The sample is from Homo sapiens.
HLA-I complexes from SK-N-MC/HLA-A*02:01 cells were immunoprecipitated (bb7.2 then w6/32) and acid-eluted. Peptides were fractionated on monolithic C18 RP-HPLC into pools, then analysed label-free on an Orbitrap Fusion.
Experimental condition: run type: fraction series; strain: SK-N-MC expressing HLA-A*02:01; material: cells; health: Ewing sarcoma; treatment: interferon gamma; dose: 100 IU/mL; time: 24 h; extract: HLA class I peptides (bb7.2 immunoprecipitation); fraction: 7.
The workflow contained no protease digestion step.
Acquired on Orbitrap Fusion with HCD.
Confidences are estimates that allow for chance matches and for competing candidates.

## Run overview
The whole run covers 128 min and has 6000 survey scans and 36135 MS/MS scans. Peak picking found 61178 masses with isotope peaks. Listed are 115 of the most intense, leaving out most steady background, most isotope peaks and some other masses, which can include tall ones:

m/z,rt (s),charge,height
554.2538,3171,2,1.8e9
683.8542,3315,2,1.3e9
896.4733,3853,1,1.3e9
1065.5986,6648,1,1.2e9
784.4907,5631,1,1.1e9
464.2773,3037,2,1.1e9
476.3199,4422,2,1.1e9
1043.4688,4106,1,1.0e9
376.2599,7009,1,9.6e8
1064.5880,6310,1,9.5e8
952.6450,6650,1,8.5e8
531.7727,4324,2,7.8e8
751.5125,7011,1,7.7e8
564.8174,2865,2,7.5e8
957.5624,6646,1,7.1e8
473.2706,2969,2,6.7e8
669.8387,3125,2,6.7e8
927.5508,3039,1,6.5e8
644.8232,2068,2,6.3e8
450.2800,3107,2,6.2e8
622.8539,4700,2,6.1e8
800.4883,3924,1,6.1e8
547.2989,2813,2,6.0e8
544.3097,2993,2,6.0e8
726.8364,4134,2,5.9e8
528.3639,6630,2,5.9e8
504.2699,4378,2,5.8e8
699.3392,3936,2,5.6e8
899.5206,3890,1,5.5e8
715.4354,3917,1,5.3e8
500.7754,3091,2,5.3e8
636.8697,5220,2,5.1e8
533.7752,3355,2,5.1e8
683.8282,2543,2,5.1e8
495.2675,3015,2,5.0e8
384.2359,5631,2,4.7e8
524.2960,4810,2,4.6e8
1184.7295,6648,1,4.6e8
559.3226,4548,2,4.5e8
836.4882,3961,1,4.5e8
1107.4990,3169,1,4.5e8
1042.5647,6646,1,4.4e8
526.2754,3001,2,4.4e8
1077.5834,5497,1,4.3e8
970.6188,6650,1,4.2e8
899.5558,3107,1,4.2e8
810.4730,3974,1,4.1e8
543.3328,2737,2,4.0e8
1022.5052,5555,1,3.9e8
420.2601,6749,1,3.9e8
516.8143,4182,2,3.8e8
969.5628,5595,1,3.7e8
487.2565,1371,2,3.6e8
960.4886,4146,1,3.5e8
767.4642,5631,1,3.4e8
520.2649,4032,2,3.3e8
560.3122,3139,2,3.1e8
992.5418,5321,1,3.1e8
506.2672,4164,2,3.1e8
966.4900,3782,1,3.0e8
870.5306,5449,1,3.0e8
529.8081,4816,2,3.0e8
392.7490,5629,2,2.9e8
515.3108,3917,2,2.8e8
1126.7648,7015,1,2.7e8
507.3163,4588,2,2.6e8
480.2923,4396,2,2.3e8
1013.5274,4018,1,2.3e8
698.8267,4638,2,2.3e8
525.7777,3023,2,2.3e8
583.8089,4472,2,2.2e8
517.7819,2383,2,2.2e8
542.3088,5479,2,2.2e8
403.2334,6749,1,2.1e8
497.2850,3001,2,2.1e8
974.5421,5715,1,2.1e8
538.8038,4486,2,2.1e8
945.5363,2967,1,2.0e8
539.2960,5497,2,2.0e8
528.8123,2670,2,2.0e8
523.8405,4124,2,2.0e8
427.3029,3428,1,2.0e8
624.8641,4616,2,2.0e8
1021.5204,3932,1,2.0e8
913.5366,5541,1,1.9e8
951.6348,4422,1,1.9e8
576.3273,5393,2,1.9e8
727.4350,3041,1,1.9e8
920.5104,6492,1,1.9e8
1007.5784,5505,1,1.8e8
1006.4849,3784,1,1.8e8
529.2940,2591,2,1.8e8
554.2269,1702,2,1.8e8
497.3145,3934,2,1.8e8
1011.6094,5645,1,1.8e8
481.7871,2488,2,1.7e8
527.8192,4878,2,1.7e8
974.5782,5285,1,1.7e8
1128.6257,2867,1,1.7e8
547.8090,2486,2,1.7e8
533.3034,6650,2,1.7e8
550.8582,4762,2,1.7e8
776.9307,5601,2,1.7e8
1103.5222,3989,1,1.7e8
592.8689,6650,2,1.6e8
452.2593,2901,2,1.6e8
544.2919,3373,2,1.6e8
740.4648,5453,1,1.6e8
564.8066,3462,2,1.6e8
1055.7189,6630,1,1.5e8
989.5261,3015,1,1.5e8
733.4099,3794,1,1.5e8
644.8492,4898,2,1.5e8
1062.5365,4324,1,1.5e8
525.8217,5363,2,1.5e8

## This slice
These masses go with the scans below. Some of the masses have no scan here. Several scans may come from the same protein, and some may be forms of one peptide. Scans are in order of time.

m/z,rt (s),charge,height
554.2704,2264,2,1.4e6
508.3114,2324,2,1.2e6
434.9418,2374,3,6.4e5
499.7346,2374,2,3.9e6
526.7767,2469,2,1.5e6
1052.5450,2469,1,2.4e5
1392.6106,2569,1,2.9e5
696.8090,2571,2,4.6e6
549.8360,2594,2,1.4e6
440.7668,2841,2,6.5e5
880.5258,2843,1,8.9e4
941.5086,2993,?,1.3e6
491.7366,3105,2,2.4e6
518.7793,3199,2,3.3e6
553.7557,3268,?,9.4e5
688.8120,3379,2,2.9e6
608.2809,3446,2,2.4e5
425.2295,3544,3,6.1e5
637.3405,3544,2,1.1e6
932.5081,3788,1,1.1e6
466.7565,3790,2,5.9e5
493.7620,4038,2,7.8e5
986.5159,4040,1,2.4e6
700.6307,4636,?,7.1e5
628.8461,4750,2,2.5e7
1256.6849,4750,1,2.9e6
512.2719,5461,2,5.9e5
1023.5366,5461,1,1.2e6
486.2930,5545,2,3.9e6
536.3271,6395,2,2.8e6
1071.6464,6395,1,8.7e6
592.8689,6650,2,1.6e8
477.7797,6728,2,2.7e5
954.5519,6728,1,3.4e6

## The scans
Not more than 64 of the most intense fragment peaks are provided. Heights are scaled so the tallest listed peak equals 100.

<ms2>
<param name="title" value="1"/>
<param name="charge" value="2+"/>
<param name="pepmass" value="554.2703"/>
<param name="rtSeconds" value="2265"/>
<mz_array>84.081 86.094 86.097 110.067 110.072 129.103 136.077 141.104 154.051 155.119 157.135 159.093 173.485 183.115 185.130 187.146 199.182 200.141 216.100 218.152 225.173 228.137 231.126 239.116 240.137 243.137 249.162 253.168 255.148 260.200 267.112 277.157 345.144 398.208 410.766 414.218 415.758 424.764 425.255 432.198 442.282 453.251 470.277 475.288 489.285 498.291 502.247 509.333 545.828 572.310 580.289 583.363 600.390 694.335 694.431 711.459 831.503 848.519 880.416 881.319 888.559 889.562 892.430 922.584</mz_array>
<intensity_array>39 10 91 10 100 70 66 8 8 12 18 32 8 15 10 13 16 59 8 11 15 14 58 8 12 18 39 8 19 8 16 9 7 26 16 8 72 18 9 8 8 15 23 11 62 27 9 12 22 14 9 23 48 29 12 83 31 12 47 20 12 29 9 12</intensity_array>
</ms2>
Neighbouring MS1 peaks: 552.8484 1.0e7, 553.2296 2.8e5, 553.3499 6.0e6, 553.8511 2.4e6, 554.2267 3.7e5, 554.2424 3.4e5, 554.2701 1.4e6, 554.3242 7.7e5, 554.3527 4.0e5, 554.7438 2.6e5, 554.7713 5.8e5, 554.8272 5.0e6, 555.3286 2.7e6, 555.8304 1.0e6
Best candidate: NLWNSTHHV, probability 95%
Explained peaks: imm(L/I) (86.10), imm(H) (110.07), imm(W) (159.09), a(2) (200.14), b(2) (228.14), y(2) (255.15), b(3) (414.22), y(7)-NH3 2+ (432.20), y(5) (580.29), y(6) (694.34), y(7) (880.42)

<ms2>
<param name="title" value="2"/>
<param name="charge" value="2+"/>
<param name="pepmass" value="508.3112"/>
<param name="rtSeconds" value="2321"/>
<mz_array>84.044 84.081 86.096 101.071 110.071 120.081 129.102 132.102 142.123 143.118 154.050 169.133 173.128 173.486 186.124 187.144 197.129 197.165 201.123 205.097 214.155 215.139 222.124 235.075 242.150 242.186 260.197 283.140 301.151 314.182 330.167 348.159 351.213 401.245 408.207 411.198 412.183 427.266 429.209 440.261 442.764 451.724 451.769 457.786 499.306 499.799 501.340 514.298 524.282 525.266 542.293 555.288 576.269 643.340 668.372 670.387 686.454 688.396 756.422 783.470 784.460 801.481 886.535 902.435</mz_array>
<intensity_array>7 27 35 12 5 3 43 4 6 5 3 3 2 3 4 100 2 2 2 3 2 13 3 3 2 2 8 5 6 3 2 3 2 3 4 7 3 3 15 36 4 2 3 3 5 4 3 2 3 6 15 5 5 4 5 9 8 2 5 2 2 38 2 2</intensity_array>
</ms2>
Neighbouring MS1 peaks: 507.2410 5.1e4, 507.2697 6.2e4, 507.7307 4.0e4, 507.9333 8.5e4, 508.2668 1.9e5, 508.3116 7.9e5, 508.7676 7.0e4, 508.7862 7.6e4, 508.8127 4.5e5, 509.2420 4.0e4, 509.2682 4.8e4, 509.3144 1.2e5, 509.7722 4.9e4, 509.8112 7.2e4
Best candidate: TIDGKQIKL, probability 99%
Explained peaks: imm(Q-NH3) (84.04), imm(K-NH3) (84.08), imm(L/I) (86.10), imm(Q) (101.07), y(1) (132.10), int. GK (186.12), a(2) (187.14), b(2)-H2O (197.13), int. QI-CO (214.16), b(2) (215.14), int. QI (242.15), y(2)-H2O (242.19), y(2) (260.20), int. DGK (301.15), int. GKQ (314.18), b(3) (330.17), y(7) 2+ (401.25), int. GKQI (427.27), int. DGKQ (429.21), b(8) 2+ (442.76), y(8) 2+ (457.79), precursor-H2O 2+ (499.31), precursor-NH3 2+ (499.80), y(4) (501.34), b(6) (643.34), y(6) (686.45), b(7) (756.42), y(7)-H2O (783.47), y(7)-NH3 (784.46), y(7) (801.48)
Likely co-fragmented peptide: ISM(+15.99)IDPPRA (2+, m/z 508.27): b(2) (201.12), b(3) (348.16), y(4) (440.26), y(5) (555.29), b(5) (576.27), y(6) (668.37), y(8) (902.44)

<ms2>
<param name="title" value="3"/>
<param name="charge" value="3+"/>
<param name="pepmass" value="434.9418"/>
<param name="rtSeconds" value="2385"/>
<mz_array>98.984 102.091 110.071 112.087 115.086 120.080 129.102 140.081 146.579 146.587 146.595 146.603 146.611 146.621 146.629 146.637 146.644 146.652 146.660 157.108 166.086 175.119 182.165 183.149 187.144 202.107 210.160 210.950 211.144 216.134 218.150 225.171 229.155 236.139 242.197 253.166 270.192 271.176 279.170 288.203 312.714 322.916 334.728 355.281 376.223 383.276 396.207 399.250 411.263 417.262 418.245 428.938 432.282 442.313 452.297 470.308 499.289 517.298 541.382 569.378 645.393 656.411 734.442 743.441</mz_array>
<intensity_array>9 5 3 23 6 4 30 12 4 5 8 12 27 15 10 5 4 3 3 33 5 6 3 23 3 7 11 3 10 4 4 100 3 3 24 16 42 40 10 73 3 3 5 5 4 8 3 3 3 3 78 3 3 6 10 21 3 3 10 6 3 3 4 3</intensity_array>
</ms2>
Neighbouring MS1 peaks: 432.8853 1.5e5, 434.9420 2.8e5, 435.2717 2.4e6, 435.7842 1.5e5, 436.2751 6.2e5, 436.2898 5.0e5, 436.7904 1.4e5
Best candidate: RLLSVSSKTLKA, probability 99%
Explained peaks: imm(R-NH3) (112.09), y(2) (218.15), a(2) (242.20), b(2)-NH3 (253.17), b(2) (270.19), a(3) (355.28), b(3) (383.28), y(8) 2+ (417.26), precursor-H2O 3+ (428.94), y(4) (432.28), a(4) (442.31), b(4)-H2O (452.30), b(4) (470.31), a(5) (541.38), b(5) (569.38), b(6) (656.41), y(7) (734.44), b(7) (743.44)

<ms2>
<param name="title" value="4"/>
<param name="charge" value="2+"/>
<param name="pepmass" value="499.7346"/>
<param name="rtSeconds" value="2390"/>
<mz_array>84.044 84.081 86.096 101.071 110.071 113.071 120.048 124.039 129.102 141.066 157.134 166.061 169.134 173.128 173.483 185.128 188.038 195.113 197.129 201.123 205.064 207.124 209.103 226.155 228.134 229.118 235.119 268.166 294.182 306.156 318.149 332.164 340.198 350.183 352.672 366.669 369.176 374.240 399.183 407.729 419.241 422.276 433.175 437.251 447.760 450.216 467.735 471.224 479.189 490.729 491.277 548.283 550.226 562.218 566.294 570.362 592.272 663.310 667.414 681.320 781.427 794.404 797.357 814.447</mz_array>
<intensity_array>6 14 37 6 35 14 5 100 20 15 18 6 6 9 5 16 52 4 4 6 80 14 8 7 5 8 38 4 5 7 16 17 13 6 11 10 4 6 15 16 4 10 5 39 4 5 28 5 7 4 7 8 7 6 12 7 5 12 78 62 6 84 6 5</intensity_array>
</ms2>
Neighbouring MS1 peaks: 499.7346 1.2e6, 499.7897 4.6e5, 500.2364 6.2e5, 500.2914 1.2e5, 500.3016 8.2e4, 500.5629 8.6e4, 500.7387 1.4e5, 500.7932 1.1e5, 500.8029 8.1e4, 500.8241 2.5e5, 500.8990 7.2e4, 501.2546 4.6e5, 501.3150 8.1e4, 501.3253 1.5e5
Best candidate: GM(+15.99)IDEPHAI, probability 99%
Explained peaks: imm(E-H2O) (84.04), imm(L/I) (86.10), imm(H) (110.07), b(2)-CH4SO (141.07), int. ID-CO (201.12), b(2) (205.06), int. PH-CO (207.12), int. HA (209.10), int. ID (229.12), int. PH (235.12), int. PHA (306.16), b(3) (318.15), y(3) (340.20), b(4)-CH4SO (369.18), y(4)-H2O (419.24), b(4) (433.18), y(4) (437.25), precursor-CH4SO 2+ (467.74), y(8) 2+ (471.22), int. DEPH (479.19), precursor-H2O 2+ (490.73), y(5)-H2O (548.28), b(5) (562.22), y(5) (566.29), y(6)-H2O (663.31), y(6) (681.32), y(7) (794.40)
Likely co-fragmented peptide: ALM(+15.99)PPVKQV (2+, m/z 499.79): b(2) (185.13), b(3) (332.16), y(3) (374.24), y(5) (570.36), y(6) (667.41), y(7) (814.45)

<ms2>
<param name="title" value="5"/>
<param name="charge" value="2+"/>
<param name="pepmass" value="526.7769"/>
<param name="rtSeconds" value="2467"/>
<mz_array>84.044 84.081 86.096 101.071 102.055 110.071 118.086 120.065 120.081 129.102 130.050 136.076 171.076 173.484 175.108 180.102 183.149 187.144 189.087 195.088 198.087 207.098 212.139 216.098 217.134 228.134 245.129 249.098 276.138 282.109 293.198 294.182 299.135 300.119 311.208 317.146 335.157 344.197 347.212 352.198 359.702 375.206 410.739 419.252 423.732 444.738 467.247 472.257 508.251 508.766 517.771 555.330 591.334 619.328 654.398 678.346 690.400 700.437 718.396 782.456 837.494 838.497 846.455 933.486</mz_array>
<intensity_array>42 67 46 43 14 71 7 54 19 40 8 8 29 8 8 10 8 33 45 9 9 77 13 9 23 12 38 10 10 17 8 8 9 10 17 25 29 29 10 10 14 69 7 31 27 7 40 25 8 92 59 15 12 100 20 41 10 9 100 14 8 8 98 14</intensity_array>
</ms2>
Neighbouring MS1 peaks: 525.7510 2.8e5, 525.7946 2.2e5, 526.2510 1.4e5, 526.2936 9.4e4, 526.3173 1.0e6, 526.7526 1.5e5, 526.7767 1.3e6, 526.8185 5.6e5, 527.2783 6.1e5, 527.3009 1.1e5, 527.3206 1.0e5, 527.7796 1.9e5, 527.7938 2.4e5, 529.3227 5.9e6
Best candidate: KM(+15.99)VPFVQST, probability 99%
Explained peaks: imm(Q-NH3) (84.04), imm(K-NH3) (84.08), imm(Q) (101.07), y(1)-H2O (102.06), y(1) (120.07), imm(F) (120.08), y(2)-H2O (189.09), int. QS-H2O (198.09), y(2) (207.10), b(2)-CH4SO (212.14), int. QS (216.10), int. PF-CO (217.13), int. VQ (228.13), int. PF (245.13), b(2) (276.14), b(3)-CH4SO (311.21), y(3)-H2O (317.15), y(3) (335.16), int. VPF (344.20), a(3) (347.21), b(6) 2+ (359.70), b(3) (375.21), b(7) 2+ (423.73), b(8) 2+ (467.25), b(4) (472.26), precursor-H2O 2+ (517.77), b(5)-CH4SO (555.33), a(5) (591.33), b(5) (619.33), b(6)-CH4SO (654.40), y(6) (678.35), a(6) (690.40), b(6) (718.40), b(7)-CH4SO (782.46), b(7) (846.46), b(8) (933.49)

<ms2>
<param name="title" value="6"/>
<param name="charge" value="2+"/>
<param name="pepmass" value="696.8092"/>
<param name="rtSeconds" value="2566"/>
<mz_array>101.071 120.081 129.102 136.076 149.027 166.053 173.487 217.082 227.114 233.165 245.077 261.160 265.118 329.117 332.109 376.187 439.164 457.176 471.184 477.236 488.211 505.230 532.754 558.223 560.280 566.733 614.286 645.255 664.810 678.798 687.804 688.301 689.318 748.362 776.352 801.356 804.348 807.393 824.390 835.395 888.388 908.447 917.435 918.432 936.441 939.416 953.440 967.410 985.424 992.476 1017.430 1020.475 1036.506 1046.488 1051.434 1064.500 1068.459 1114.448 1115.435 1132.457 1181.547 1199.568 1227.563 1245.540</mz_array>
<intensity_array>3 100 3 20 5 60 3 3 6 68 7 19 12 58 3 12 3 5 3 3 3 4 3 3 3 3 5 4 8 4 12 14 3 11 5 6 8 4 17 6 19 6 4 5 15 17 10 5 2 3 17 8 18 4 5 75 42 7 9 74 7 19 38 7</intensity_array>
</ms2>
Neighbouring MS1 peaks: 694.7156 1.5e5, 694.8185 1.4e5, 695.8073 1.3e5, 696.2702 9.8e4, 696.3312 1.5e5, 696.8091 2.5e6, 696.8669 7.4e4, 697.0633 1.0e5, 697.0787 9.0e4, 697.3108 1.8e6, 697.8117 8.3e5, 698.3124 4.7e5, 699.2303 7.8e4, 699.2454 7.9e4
Best candidate: FLDESRSTQYM(+15.99), probability 99%
Explained peaks: imm(Q) (101.07), imm(F) (120.08), imm(Y) (136.08), y(1) (166.05), int. ES (217.08), a(2) (233.17), int. DE (245.08), b(2) (261.16), y(2)-CH4SO (265.12), y(2) (329.12), int. DES (332.11), b(3) (376.19), y(3)-H2O (439.16), y(3) (457.18), a(4) (477.24), int. DESR (488.21), b(4) (505.23), b(9) 2+ (532.75), y(4) (558.22), y(9) 2+ (566.73), b(10) 2+ (614.29), y(5) (645.26), precursor-CH4SO 2+ (664.81), precursor-H2O 2+ (687.80), precursor-NH3 2+ (688.30), b(6) (748.36), y(6) (801.36), y(7)-CH4SO (824.39), b(7) (835.40), y(7) (888.39), a(8) (908.45), b(8)-H2O (918.43), b(8) (936.44), y(8) (1017.43), a(9) (1036.51), b(9)-H2O (1046.49), b(9) (1064.50), y(9)-CH4SO (1068.46), y(9)-H2O (1114.45), y(9)-NH3 (1115.44), y(9) (1132.46), y(10)-CH4SO (1181.55), a(10) (1199.57), b(10) (1227.56), y(10) (1245.54)

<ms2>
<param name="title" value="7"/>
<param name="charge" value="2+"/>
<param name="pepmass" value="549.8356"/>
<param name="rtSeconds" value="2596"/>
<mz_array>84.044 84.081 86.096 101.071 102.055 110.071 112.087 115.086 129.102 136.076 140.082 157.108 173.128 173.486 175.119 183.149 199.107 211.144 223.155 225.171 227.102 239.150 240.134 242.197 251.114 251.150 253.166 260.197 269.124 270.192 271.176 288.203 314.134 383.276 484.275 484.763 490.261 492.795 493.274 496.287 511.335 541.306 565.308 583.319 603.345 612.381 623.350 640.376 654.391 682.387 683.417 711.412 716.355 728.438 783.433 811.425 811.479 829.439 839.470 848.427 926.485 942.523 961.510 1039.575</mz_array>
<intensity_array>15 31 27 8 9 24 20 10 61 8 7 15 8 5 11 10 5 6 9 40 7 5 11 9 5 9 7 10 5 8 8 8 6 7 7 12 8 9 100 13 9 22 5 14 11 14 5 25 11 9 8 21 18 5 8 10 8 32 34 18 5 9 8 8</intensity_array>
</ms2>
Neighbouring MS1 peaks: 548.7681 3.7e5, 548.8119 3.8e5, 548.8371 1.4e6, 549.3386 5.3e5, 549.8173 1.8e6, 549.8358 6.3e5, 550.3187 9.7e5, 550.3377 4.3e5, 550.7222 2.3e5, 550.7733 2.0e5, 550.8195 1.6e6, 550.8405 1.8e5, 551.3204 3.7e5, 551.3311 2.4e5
Best candidate: RLLQEAQKL, probability 99%
Explained peaks: imm(E-H2O) (84.04), imm(K-NH3) (84.08), imm(L/I) (86.10), imm(Q) (101.07), imm(E) (102.06), imm(R-NH3) (112.09), a(2) (242.20), b(2)-NH3 (253.17), y(2) (260.20), b(2) (270.19), b(3) (383.28), b(4) (511.34), a(5) (612.38), b(5)-NH3 (623.35), b(5) (640.38), a(6) (683.42), b(6) (711.41), a(7) (811.48), b(7) (839.47)
Likely co-fragmented peptide: RLPESVERL (2+, m/z 549.82): y(2) (288.20), b(4) (496.29), b(5) (583.32), y(5) (603.35), b(6) (682.39), b(7) (811.43), y(7) (829.44), y(8) (942.52)

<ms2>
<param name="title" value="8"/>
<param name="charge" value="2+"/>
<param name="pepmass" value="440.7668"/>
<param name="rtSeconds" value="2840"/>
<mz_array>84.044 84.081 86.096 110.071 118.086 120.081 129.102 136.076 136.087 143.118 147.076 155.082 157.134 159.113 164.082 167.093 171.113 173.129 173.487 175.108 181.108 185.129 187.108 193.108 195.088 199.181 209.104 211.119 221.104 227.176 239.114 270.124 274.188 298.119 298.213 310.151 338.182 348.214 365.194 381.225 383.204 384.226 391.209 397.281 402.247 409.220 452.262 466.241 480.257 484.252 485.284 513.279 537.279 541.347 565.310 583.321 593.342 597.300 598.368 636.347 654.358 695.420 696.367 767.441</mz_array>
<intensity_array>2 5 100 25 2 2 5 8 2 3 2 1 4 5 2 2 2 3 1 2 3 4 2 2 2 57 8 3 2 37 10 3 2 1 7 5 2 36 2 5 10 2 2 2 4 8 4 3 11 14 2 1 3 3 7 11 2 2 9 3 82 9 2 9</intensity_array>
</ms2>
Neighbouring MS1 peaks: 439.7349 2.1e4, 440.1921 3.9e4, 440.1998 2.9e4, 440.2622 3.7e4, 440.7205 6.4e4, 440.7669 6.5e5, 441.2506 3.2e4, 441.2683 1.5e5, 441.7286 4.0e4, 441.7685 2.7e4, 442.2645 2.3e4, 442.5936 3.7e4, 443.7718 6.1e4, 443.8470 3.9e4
Best candidate: LLAVTHAGV, probability 99%
Explained peaks: imm(L/I) (86.10), imm(H) (110.07), y(1) (118.09), int. AV-CO (143.12), int. LA-CO (157.13), int. AV (171.11), y(2) (175.11), int. HA-CO (181.11), int. LA (185.13), a(2) (199.18), int. HA (209.10), int. TH-CO (211.12), int. TH-H2O (221.10), b(2) (227.18), int. TH (239.11), b(3) (298.21), int. THA (310.15), int. VTH (338.18), y(4)-H2O (365.19), y(4) (383.20), y(8) 2+ (384.23), b(4) (397.28), int. AVTH (409.22), y(5)-H2O (466.24), y(5) (484.25), y(6)-H2O (565.31), y(6) (583.32), y(7)-H2O (636.35), y(7) (654.36), y(8) (767.44)

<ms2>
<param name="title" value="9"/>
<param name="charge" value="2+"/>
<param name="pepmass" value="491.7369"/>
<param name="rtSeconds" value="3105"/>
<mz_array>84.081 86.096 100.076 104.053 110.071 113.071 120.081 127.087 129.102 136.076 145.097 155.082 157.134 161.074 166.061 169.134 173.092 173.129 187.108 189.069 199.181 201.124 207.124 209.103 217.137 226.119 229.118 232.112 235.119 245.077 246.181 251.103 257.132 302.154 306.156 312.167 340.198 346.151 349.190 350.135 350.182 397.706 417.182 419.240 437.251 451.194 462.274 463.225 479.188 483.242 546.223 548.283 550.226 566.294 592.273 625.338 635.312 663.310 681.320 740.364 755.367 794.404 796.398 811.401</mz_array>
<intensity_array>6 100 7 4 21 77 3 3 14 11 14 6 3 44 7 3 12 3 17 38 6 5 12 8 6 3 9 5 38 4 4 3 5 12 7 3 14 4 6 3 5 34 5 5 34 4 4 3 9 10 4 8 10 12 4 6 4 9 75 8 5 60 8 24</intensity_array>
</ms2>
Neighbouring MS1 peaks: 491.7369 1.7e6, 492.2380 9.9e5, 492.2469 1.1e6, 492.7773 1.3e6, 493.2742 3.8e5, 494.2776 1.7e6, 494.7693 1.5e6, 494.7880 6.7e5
Relative to scan 4, the neutral mass is about 16.00 Da lighter. The peaks in common include that scan's y(3), y(4), y(5), y(6) and y(7). Moved by the same mass, divided by the ion's charge: scan 4's b(2) to 189.07, b(3) to 302.15, b(4) to 417.18, b(5) to 546.22, y(8) 2+ to 463.23.
Best candidate: GMIDEPHAI, probability 99%
Explained peaks: imm(L/I) (86.10), imm(M) (104.05), imm(H) (110.07), a(2) (161.07), b(2) (189.07), int. ID-CO (201.12), int. PH-CO (207.12), int. HA (209.10), int. ID (229.12), int. PH (235.12), int. DE (245.08), b(3) (302.15), int. PHA (306.16), y(3) (340.20), y(7) 2+ (397.71), b(4) (417.18), y(4)-H2O (419.24), y(4) (437.25), y(8) 2+ (463.23), int. DEPH (479.19), b(5) (546.22), y(5)-H2O (548.28), y(5) (566.29), y(6)-H2O (663.31), y(6) (681.32), y(7) (794.40)
Likely co-fragmented peptide: ATADYICKV (2+, m/z 492.25): b(2) (173.09), y(2) (246.18), y(3) (349.19), y(4) (462.27), y(5) (625.34), y(6) (740.36), y(7) (811.40)

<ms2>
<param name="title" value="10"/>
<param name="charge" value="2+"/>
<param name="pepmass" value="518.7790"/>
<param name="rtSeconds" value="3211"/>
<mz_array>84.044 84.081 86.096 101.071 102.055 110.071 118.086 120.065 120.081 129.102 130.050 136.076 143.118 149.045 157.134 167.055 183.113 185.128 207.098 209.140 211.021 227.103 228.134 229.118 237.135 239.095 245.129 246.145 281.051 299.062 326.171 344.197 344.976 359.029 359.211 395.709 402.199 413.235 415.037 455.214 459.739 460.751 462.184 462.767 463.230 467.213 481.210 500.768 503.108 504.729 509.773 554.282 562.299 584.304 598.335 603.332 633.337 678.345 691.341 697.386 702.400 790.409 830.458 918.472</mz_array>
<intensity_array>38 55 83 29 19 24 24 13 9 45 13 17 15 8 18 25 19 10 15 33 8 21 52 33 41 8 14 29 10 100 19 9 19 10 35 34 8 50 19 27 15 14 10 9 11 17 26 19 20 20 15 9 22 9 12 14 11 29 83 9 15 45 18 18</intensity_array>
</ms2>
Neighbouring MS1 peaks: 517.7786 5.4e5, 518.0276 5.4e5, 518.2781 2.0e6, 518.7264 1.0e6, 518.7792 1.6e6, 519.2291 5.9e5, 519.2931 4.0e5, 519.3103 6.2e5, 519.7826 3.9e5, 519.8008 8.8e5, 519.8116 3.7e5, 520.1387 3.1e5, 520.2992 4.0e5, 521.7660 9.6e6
Relative to scan 5, the neutral mass is about 16.00 Da lighter. Recurring here: scan 5's y(1), y(2) and y(6). Shifted by that mass: scan 5's b(3) to 359.21, b(5) to 603.33, b(6) to 702.40, b(7) to 830.46.
Best candidate: KMVPFVQST, probability 90%
Explained peaks: imm(Q-NH3) (84.04), imm(K-NH3) (84.08), imm(Q) (101.07), y(1)-H2O (102.06), y(1) (120.07), imm(F) (120.08), y(2) (207.10), b(3) (359.21), precursor-H2O 2+ (509.77), b(5) (603.33), y(6) (678.35), b(6) (702.40), b(7) (830.46)
Likely co-fragmented peptide: HVPEVEVQV (2+, m/z 518.28): y(1) (118.09), b(2) (237.14), y(2) (246.15), b(4) (463.23), b(5) (562.30), b(6) (691.34), b(7) (790.41), b(8) (918.47)

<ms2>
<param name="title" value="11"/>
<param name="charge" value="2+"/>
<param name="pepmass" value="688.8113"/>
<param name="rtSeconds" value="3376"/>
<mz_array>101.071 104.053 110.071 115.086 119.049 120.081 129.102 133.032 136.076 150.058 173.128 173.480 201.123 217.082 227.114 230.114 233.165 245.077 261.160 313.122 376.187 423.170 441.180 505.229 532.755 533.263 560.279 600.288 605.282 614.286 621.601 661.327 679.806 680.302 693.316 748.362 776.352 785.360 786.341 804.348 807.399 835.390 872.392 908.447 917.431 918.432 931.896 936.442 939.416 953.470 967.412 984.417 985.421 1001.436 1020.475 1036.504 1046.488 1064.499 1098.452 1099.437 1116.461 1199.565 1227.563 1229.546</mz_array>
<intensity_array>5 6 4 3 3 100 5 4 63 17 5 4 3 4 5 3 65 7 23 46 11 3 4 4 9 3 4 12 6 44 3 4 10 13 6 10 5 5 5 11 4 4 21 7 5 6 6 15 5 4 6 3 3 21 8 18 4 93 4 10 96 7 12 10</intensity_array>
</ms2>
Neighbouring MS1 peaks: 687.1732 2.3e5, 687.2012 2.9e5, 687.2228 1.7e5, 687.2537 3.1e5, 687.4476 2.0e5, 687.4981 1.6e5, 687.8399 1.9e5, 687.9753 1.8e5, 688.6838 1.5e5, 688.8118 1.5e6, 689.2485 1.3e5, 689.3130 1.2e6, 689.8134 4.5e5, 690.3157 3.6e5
Against scan 6, the neutral mass is about 16.00 Da lighter. The peaks in common include that scan's b(4), b(6), b(7), b(8), b(9), b(9) 2+, b(10) and b(10) 2+. Moved by the same mass: scan 6's y(1) to 150.06, y(2) to 313.12, y(3) to 441.18, y(6) to 785.36, y(7) to 872.39.
Best candidate: FLDESRSTQYM, probability 99%
Explained peaks: imm(Q) (101.07), imm(M) (104.05), imm(F) (120.08), imm(Y) (136.08), y(1) (150.06), int. ES (217.08), int. TQ (230.11), a(2) (233.17), int. DE (245.08), b(2) (261.16), y(2) (313.12), b(3) (376.19), y(3)-H2O (423.17), y(3) (441.18), b(4) (505.23), b(9) 2+ (532.76), b(10)-H2O 2+ (605.28), b(10) 2+ (614.29), precursor-H2O 2+ (679.81), precursor-NH3 2+ (680.30), b(6) (748.36), y(6) (785.36), a(7) (807.40), b(7) (835.39), y(7) (872.39), a(8) (908.45), b(8)-H2O (918.43), b(8) (936.44), y(8)-NH3 (984.42), y(8)-NH3 isotope (985.42), y(8) (1001.44), a(9) (1036.50), b(9)-H2O (1046.49), b(9) (1064.50), y(9)-H2O (1098.45), y(9)-NH3 (1099.44), y(9) (1116.46), a(10) (1199.57), b(10) (1227.56), y(10) (1229.55)

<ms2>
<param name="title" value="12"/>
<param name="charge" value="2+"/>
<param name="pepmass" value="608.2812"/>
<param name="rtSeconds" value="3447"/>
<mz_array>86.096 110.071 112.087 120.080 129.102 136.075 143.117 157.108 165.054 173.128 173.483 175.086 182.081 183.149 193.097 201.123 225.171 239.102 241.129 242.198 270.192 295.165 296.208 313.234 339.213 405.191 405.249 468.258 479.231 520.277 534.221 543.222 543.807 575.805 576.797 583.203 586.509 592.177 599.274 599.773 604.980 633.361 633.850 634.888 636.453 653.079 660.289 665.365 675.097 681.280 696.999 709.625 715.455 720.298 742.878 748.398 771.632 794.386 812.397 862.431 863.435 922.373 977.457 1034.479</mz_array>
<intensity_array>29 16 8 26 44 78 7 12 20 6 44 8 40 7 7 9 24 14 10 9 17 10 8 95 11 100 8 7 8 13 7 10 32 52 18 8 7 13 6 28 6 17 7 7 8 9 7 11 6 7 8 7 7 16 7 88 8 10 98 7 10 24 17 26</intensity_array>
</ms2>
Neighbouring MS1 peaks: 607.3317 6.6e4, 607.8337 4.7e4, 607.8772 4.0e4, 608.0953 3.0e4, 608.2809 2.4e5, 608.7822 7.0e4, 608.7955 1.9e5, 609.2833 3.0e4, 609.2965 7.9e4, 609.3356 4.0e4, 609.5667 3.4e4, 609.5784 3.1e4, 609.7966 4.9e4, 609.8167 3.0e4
Best candidate: KLYDLDNDGY, probability 99%
Explained peaks: imm(L/I) (86.10), imm(Y) (136.08), y(1) (182.08), y(2) (239.10), b(3) (405.25), b(4) (520.28), y(5) (583.20), precursor-H2O 2+ (599.27), precursor-NH3 2+ (599.77), b(5) (633.36), b(7) (862.43), b(8) (977.46), b(9) (1034.48)

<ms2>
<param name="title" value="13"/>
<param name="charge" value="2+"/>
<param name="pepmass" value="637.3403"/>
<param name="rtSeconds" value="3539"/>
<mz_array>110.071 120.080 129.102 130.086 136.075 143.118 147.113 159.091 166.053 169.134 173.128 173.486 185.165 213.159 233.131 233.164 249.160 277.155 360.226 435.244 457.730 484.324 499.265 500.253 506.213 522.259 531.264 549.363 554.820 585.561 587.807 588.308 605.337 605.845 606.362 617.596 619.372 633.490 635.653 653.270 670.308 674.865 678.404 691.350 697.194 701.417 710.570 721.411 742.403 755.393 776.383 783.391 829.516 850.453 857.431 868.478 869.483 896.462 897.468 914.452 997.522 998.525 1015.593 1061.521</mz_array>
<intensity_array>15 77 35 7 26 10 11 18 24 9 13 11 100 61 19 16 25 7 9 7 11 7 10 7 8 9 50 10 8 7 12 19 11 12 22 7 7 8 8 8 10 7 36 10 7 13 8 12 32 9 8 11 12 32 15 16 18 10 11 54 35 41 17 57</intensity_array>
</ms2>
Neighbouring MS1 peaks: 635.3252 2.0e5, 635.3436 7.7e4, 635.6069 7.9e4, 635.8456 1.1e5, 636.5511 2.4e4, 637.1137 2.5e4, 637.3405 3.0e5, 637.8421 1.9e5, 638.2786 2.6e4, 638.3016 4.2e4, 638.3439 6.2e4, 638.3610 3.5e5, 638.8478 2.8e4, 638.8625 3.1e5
Best candidate: VLFGDGHRLIM(+15.99), probability 99%
Explained peaks: imm(H) (110.07), imm(F) (120.08), y(1) (166.05), a(2) (185.17), b(2) (213.16), b(3) (360.23), y(8) 2+ (457.73), y(4)-CH4SO (484.32), y(9)-CH4SO 2+ (499.27), y(9)-H2O 2+ (522.26), y(9) 2+ (531.26), b(10) 2+ (554.82), y(10) 2+ (587.81), precursor-CH4SO 2+ (605.34), y(6)-CH4SO (678.40), y(6) (742.40), y(8)-CH4SO (850.45), y(7) (857.43), y(8) (914.45), y(9)-CH4SO (997.52), y(9)-CH4SO isotope (998.53), y(9) (1061.52)

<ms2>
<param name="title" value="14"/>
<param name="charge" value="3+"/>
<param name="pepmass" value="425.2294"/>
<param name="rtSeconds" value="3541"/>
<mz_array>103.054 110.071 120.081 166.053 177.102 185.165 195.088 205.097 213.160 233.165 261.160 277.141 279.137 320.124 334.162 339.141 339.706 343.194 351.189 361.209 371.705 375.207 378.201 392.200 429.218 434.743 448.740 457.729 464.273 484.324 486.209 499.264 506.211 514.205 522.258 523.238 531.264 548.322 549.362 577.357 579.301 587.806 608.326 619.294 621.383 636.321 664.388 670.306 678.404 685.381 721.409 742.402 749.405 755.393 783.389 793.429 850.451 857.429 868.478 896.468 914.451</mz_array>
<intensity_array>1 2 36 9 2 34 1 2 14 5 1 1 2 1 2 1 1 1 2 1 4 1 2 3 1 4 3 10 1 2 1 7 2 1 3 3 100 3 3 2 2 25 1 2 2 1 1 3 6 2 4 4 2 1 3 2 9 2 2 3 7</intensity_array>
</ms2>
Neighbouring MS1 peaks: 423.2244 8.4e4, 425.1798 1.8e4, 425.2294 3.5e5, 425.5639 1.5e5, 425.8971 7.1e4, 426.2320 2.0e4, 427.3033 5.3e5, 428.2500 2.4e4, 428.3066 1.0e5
The same neutral mass as scan 13, in a different charge state and at about the same time. Recurring here: that scan's b(2), y(1), y(6), y(7), y(8), y(8) 2+, y(9) 2+ and y(10) 2+.
Best candidate: VLFGDGHRLIM(+15.99), probability 99%
Explained peaks: imm(H) (110.07), imm(F) (120.08), y(1) (166.05), int. FG-CO (177.10), a(2) (185.17), int. GH (195.09), int. FG (205.10), b(2) (213.16), int. LF-CO (233.17), int. LF (261.16), y(2) (279.14), int. FGD (320.12), y(6)-CH4SO 2+ (339.71), y(5) 2+ (343.19), int. GHR (351.19), y(6) 2+ (371.71), y(7) 2+ (429.22), y(8) 2+ (457.73), int. GHRL (464.27), y(4)-CH4SO (484.32), y(9)-CH4SO 2+ (499.26), y(9)-H2O 2+ (522.26), y(9) 2+ (531.26), y(4) (548.32), y(10) 2+ (587.81), y(5)-CH4SO (621.38), y(6)-CH4SO (678.40), y(5) (685.38), y(6) (742.40), y(7)-CH4SO (793.43), y(8)-CH4SO (850.45), y(7) (857.43), y(8) (914.45)

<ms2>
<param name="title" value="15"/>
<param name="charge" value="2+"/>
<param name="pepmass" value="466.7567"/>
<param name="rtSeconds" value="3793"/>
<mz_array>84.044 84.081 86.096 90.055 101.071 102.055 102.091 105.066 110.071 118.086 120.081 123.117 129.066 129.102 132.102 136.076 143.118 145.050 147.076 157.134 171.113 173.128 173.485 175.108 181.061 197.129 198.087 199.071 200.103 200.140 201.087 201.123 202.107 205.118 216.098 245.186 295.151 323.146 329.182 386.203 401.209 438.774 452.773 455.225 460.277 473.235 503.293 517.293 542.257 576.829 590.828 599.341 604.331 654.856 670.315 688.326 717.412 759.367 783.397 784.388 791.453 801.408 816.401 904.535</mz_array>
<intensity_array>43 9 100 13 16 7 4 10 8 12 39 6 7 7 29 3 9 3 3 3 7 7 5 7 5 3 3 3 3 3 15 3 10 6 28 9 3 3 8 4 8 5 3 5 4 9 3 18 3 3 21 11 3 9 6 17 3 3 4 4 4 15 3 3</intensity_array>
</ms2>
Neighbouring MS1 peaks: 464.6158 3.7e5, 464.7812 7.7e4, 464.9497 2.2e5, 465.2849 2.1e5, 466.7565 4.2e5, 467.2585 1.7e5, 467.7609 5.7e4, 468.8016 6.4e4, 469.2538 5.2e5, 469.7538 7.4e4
Best candidate: SQIGSSQLL, probability 98%
Explained peaks: imm(Q-NH3) (84.04), imm(L/I) (86.10), imm(Q) (101.07), y(1) (132.10), int. IG-CO (143.12), int. IG (171.11), b(2)-H2O (198.09), b(2)-NH3 (199.07), b(2) (216.10), y(2) (245.19), b(3) (329.18), b(4) (386.20), b(5)-H2O (455.23), y(4) (460.28), b(5) (473.24), b(6)-H2O (542.26), y(6) (604.33), b(7)-H2O (670.32), b(7) (688.33), y(7) (717.41), b(8)-H2O (783.40), b(8)-NH3 (784.39), b(8) (801.41)

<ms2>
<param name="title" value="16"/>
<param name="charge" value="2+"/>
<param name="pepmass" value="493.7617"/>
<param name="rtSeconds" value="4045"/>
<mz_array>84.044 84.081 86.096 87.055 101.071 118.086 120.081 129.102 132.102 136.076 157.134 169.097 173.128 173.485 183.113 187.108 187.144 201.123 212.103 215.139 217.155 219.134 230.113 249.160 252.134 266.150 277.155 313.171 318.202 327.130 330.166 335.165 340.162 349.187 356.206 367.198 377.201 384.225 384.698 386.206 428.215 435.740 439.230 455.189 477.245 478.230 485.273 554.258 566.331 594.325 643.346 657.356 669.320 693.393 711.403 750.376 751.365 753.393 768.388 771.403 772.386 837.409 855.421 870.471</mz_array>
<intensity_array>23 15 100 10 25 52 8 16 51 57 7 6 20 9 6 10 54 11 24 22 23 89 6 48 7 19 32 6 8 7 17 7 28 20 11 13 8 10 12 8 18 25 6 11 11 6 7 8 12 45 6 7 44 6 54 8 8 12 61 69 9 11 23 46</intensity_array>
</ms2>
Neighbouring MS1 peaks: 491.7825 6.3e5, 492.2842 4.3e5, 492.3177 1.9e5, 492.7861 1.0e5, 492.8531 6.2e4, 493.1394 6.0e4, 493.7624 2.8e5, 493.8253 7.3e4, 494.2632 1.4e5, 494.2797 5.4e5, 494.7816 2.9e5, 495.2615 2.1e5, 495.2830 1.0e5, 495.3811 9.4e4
Best candidate: TLDPNQVSL, probability 99%
Explained peaks: imm(Q-NH3) (84.04), imm(L/I) (86.10), imm(N) (87.06), imm(Q) (101.07), y(1) (132.10), a(2) (187.14), y(2)-H2O (201.12), b(2) (215.14), y(2) (219.13), y(3) (318.20), int. DPN (327.13), b(3) (330.17), int. PNQ (340.16), int. PNQV (439.23), int. DPNQ (455.19), y(6) (657.36), b(6) (669.32), b(7)-H2O (750.38), b(7)-NH3 (751.37), b(7) (768.39), y(7) (772.39), b(8)-H2O (837.41), b(8) (855.42)
Likely co-fragmented peptide: YLPPATQVV (2+, m/z 494.28): y(1) (118.09), y(2) (217.16), b(2) (277.16), b(6) (643.35), y(7) (711.40), b(7) (771.40), b(8) (870.47)

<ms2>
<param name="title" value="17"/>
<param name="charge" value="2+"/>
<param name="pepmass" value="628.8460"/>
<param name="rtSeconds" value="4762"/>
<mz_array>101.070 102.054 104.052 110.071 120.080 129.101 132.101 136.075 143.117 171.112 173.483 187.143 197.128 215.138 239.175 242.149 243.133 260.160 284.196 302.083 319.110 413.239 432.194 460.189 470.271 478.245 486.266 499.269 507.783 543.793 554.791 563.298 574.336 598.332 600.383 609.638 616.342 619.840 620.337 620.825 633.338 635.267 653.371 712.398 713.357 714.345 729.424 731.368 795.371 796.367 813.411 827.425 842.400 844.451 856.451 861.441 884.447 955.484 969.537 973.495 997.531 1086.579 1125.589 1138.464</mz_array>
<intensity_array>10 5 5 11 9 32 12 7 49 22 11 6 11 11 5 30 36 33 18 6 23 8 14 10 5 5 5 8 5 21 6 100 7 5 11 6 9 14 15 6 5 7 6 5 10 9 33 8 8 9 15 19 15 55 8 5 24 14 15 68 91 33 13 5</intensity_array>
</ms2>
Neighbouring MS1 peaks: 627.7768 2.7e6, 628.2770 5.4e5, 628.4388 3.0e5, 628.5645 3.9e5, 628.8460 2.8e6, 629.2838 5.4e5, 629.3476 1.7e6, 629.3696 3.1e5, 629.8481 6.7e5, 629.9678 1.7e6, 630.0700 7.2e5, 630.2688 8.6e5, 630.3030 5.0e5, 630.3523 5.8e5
Best candidate: GLLEDERALQL, probability 99%
Explained peaks: imm(Q) (101.07), imm(E) (102.05), y(1) (132.10), a(2) (143.12), b(2) (171.11), y(2)-H2O (242.15), y(2)-NH3 (243.13), y(2) (260.16), b(3) (284.20), b(4) (413.24), int. ERAL (470.27), y(8)-H2O 2+ (478.25), b(9) 2+ (499.27), y(9) 2+ (543.79), b(10) 2+ (563.30), y(5) (600.38), precursor-H2O 2+ (619.84), precursor-NH3 2+ (620.34), y(6)-NH3 (712.40), y(6) (729.42), b(7) (813.41), y(7)-NH3 (827.43), y(7) (844.45), a(8) (856.45), b(8) (884.45), y(8)-H2O (955.48), a(9) (969.54), y(8) (973.50), b(9) (997.53), y(9) (1086.58), b(10) (1125.59)

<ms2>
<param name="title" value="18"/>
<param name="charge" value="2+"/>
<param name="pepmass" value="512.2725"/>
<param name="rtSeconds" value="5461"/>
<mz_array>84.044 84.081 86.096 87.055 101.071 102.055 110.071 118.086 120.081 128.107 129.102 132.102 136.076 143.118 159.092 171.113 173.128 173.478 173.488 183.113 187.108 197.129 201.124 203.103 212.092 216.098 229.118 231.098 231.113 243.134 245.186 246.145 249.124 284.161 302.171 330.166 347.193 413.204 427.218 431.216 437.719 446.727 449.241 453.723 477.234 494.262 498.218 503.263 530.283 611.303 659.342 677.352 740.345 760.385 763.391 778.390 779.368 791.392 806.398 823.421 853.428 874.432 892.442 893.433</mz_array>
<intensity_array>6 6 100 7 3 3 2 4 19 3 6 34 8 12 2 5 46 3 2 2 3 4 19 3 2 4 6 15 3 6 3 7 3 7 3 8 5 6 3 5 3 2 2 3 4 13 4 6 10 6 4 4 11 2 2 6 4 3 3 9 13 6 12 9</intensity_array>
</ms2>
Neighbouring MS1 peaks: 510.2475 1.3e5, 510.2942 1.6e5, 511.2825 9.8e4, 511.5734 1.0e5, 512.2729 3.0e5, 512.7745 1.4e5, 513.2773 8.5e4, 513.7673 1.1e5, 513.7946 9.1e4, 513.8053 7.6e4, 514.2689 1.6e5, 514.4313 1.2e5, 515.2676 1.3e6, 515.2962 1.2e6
Best candidate: SITEVFTNI, probability 99%
Explained peaks: imm(E-H2O) (84.04), imm(L/I) (86.10), imm(N) (87.06), imm(E) (102.06), imm(F) (120.08), y(1) (132.10), a(2) (173.13), b(2)-H2O (183.11), b(2) (201.12), int. TE-CO (203.10), int. TN (216.10), y(2)-NH3 (229.12), int. TE (231.10), int. FT-H2O (231.11), y(2) (246.15), int. FT (249.12), b(3)-H2O (284.16), b(3) (302.17), y(3)-NH3 (330.17), y(3) (347.19), b(4)-H2O (413.20), b(4) (431.22), y(4)-NH3 (477.23), y(4) (494.26), precursor-H2O 2+ (503.26), b(5) (530.28), b(6)-H2O (659.34), b(6) (677.35), b(7)-H2O (760.39), y(7)-NH3 (806.40), y(7) (823.42), b(8)-H2O (874.43), b(8) (892.44)

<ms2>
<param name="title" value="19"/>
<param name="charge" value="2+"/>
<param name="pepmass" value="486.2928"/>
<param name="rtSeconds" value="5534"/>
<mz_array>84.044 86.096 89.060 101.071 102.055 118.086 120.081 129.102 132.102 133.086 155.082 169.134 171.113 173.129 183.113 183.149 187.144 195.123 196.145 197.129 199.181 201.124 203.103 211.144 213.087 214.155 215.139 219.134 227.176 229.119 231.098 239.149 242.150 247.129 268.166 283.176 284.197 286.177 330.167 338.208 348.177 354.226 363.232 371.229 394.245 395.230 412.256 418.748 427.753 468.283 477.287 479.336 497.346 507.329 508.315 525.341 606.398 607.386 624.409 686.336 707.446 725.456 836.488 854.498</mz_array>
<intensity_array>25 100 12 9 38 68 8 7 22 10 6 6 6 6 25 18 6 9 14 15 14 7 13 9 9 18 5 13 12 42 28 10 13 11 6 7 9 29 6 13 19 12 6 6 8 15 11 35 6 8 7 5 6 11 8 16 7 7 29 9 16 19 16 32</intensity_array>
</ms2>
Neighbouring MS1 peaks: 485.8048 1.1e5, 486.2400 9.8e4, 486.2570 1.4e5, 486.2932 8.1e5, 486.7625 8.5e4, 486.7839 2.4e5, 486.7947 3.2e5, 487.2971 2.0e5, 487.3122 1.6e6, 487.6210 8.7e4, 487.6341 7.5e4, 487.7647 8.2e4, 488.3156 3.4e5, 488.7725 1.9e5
Best candidate: QILGLVTEV, probability 99%
Explained peaks: imm(E-H2O) (84.04), imm(L/I) (86.10), a(1) (101.07), imm(E) (102.06), y(1) (118.09), int. LG (171.11), int. VT-CO (173.13), int. VT-H2O (183.11), int. IL-CO (199.18), int. VT (201.12), int. TE-CO (203.10), int. TE-H2O (213.09), a(2) (214.16), int. IL (227.18), y(2)-H2O (229.12), int. TE (231.10), b(2) (242.15), y(2) (247.13), int. ILG (284.20), y(3)-H2O (330.17), b(3)-NH3 (338.21), y(3) (348.18), int. GLVT (371.23), b(4)-H2O (394.25), b(4)-NH3 (395.23), b(4) (412.26), precursor-H2O 2+ (477.29), a(5) (497.35), b(5)-H2O (507.33), b(5)-NH3 (508.32), b(5) (525.34), b(6)-H2O (606.40), b(6)-NH3 (607.39), b(6) (624.41), b(7)-H2O (707.45), b(7) (725.46), b(8)-H2O (836.49), b(8) (854.50)

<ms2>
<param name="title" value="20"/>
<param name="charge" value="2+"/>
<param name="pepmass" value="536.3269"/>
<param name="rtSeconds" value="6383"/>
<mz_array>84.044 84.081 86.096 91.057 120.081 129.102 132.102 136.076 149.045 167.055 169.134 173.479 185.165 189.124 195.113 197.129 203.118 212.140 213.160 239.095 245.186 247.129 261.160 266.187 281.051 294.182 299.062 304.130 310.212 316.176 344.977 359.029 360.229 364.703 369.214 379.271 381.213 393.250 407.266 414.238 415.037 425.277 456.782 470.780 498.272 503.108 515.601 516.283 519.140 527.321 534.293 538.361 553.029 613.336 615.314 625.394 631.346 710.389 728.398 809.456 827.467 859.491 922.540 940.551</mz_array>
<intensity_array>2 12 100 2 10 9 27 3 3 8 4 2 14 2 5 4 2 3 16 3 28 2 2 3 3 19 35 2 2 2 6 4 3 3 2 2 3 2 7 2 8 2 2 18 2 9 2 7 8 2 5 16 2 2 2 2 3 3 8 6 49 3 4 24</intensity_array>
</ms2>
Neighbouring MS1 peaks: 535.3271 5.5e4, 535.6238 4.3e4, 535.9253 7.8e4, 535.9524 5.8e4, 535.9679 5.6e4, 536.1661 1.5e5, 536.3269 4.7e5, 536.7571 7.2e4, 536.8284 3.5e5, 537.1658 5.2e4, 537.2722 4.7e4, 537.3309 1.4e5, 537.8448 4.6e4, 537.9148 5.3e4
Best candidate: VLFSSPPVIL, probability 99%
Explained peaks: imm(L/I) (86.10), imm(F) (120.08), y(1) (132.10), int. PV-CO (169.13), a(2) (185.17), int. PP (195.11), int. PV (197.13), b(2) (213.16), y(2) (245.19), int. LF (261.16), int. PPV (294.18), int. PVI (310.21), b(3) (360.23), int. SPPV (381.21), int. PPVI (407.27), b(5)-H2O (516.28), precursor-H2O 2+ (527.32), b(5) (534.29), y(5) (538.36), b(6)-H2O (613.34), y(6) (625.39), b(6) (631.35), b(7)-H2O (710.39), b(7) (728.40), b(8)-H2O (809.46), b(8) (827.47), y(8) (859.49), b(9)-H2O (922.54), b(9) (940.55)

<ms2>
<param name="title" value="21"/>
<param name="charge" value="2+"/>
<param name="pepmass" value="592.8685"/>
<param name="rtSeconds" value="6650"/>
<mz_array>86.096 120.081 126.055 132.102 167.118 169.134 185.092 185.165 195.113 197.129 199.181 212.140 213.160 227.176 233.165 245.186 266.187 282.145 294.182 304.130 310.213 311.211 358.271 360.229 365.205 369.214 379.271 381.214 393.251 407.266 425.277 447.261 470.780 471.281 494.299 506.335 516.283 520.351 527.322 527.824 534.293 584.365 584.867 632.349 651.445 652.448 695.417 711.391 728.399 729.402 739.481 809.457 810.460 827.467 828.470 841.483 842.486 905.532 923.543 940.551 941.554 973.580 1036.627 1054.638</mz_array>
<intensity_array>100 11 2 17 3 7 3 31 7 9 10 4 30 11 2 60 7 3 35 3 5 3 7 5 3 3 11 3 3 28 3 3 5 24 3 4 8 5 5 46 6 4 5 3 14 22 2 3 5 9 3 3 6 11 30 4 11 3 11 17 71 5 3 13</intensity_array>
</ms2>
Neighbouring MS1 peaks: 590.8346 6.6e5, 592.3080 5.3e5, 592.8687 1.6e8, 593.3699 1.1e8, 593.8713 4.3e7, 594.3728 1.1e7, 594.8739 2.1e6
Relative to scan 20, the neutral mass is about 113.08 Da heavier. Shared peaks include that scan's b(2), b(3), b(5), b(7), b(8), b(9), y(1) and y(2). Shifted by that mass: that scan's y(5) to 651.45 (y(6) here).
Best candidate: VLFSSPPVILL, probability 99%
Explained peaks: imm(L/I) (86.10), imm(F) (120.08), y(1) (132.10), int. PP-CO (167.12), int. PV-CO (169.13), int. SP (185.09), a(2) (185.17), int. PP (195.11), int. PV (197.13), b(2) (213.16), y(2)-H2O (227.18), y(2) (245.19), int. SPP (282.15), int. PPV (294.18), int. PVI (310.21), y(3) (358.27), b(3) (360.23), int. SPPV (381.21), int. PPVI (407.27), b(4) (447.26), b(5)-H2O (516.28), int. PPVIL (520.35), b(5) (534.29), y(6) (651.45), b(7) (728.40), b(8)-H2O (809.46), b(8) (827.47), b(9) (940.55)

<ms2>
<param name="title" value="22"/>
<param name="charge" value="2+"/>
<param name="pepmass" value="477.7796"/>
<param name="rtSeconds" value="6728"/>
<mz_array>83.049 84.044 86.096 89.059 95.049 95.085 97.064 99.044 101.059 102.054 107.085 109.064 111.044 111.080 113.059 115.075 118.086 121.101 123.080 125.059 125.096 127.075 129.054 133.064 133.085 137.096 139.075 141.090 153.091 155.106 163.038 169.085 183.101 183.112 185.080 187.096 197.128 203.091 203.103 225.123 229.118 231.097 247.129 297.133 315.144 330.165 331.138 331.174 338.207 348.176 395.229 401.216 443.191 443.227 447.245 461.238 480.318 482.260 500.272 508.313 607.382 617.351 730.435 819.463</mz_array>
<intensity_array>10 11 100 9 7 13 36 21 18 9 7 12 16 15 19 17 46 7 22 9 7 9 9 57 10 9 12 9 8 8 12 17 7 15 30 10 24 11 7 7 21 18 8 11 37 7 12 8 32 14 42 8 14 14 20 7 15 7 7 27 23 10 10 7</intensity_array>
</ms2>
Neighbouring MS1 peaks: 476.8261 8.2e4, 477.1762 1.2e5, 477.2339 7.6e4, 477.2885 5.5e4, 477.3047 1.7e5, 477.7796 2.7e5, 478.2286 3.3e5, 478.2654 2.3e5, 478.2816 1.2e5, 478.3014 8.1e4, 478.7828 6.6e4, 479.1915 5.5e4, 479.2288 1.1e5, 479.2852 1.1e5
Relative to scan 19, this peptide measures about 17.03 Da lighter. The peaks in common include scan 19's y(1), y(2) and y(3). Shifted by that mass: scan 19's b(2) to 225.12, b(4) to 395.23, b(5) to 508.31, b(6) to 607.38.
Best candidate: (-17.03)-QILGLVTEV, probability 99%
Explained peaks: a(1) (84.04), imm(L/I) (86.10), imm(E) (102.05), y(1) (118.09), a(2) (197.13), b(2) (225.12), y(2)-H2O (229.12), y(2) (247.13), y(3)-H2O (330.17), b(3) (338.21), y(3) (348.18), b(4) (395.23), y(4) (447.25), a(5) (480.32), b(5) (508.31), b(6) (607.38), y(6) (617.35), y(7) (730.44), b(8)-H2O (819.46)

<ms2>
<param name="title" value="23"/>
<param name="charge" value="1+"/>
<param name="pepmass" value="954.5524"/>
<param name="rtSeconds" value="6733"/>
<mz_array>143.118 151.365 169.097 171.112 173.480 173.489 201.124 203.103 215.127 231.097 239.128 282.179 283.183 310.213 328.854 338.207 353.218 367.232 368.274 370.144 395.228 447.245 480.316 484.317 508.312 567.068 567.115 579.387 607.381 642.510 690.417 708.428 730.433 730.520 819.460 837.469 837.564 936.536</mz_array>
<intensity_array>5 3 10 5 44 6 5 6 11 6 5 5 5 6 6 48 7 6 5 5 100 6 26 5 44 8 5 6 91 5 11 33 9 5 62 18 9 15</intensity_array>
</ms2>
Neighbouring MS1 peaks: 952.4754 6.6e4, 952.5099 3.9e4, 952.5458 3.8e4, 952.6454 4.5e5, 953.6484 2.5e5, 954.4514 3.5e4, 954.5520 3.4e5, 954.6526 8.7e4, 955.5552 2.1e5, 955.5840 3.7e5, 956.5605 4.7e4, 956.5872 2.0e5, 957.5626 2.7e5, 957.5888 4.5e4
Same neutral mass as scan 22, at another charge and at about the same time. The peaks in common include scan 22's b(3), b(4), b(5), b(6), y(4) and y(7).
Best candidate: (-17.03)-QILGLVTEV, probability 99%
Explained peaks: int. LG-CO (143.12), int. LG (171.11), int. VT (201.12), int. TE-CO (203.10), int. TE (231.10), a(3) (310.21), b(3) (338.21), a(4) (367.23), b(4) (395.23), y(4) (447.25), a(5) (480.32), b(5) (508.31), a(6) (579.39), b(6) (607.38), b(7)-H2O (690.42), b(7) (708.43), y(7) (730.43), b(8)-H2O (819.46), b(8) (837.47), precursor-H2O (936.54)

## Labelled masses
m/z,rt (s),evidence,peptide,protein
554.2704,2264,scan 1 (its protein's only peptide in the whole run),NLWNSTHHV,PTPRK (rests on one peptide)
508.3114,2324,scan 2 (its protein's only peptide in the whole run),TIDGKQIKL,RAB2A (rests on one peptide)
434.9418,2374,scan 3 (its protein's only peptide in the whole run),RLLSVSSKTLKA,USP47 (rests on one peptide)
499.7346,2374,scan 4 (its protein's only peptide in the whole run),GM(+15.99)IDEPHAI,LRP1 (rests on one peptide)
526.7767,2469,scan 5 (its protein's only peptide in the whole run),KM(+15.99)VPFVQST,QRFPR (rests on one peptide)
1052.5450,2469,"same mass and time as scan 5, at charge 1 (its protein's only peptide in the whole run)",KM(+15.99)VPFVQST,QRFPR (rests on one peptide)
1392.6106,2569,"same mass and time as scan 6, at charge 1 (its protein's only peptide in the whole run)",FLDESRSTQYM(+15.99),RUVBL2 (rests on one peptide)
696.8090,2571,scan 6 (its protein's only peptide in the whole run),FLDESRSTQYM(+15.99),RUVBL2 (rests on one peptide)
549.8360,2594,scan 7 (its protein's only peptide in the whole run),RLLQEAQKL,CHTF18 (rests on one peptide)
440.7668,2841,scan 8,LLAVTHAGV,NUP155
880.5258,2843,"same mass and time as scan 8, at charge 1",LLAVTHAGV,NUP155
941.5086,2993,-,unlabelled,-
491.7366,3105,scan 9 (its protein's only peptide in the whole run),GMIDEPHAI,LRP1 (rests on one peptide)
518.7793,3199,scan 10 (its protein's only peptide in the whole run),KMVPFVQST,QRFPR (rests on one peptide)
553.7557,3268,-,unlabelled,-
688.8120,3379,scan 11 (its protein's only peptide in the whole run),FLDESRSTQYM,RUVBL2 (rests on one peptide)
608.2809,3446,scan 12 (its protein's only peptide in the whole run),KLYDLDNDGY,NCS1 (rests on one peptide)
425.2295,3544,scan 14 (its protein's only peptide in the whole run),VLFGDGHRLIM(+15.99),MRPL53 (rests on one peptide)
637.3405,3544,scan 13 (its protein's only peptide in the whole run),VLFGDGHRLIM(+15.99),MRPL53 (rests on one peptide)
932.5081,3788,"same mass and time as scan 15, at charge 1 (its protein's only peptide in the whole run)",SQIGSSQLL,KANSL3 (rests on one peptide)
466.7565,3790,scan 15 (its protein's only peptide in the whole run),SQIGSSQLL,KANSL3 (rests on one peptide)
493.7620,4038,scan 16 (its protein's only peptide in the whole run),TLDPNQVSL,SSH2 (rests on one peptide)
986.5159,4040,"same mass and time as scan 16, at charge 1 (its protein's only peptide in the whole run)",TLDPNQVSL,SSH2 (rests on one peptide)
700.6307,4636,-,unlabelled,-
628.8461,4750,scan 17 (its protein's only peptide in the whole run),GLLEDERALQL,MEX3A (rests on one peptide)
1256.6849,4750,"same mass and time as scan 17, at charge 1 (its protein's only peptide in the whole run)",GLLEDERALQL,MEX3A (rests on one peptide)
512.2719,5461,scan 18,SITEVFTNI,GABRA2
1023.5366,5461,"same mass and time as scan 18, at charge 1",SITEVFTNI,GABRA2
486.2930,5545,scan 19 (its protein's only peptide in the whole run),QILGLVTEV,TMEM164 (rests on one peptide)
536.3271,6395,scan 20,VLFSSPPVIL,PRNP
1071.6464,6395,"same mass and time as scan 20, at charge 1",VLFSSPPVIL,PRNP
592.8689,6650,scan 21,VLFSSPPVILL,PRNP
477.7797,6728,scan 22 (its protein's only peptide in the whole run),(-17.03)-QILGLVTEV,TMEM164 (rests on one peptide)
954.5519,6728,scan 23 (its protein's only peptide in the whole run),(-17.03)-QILGLVTEV,TMEM164 (rests on one peptide)

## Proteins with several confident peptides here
- Scans 20 and 21: 2 peptides of Major prion protein (PRNP, P04156). These scans cover residues 233-243 of its 253 residues.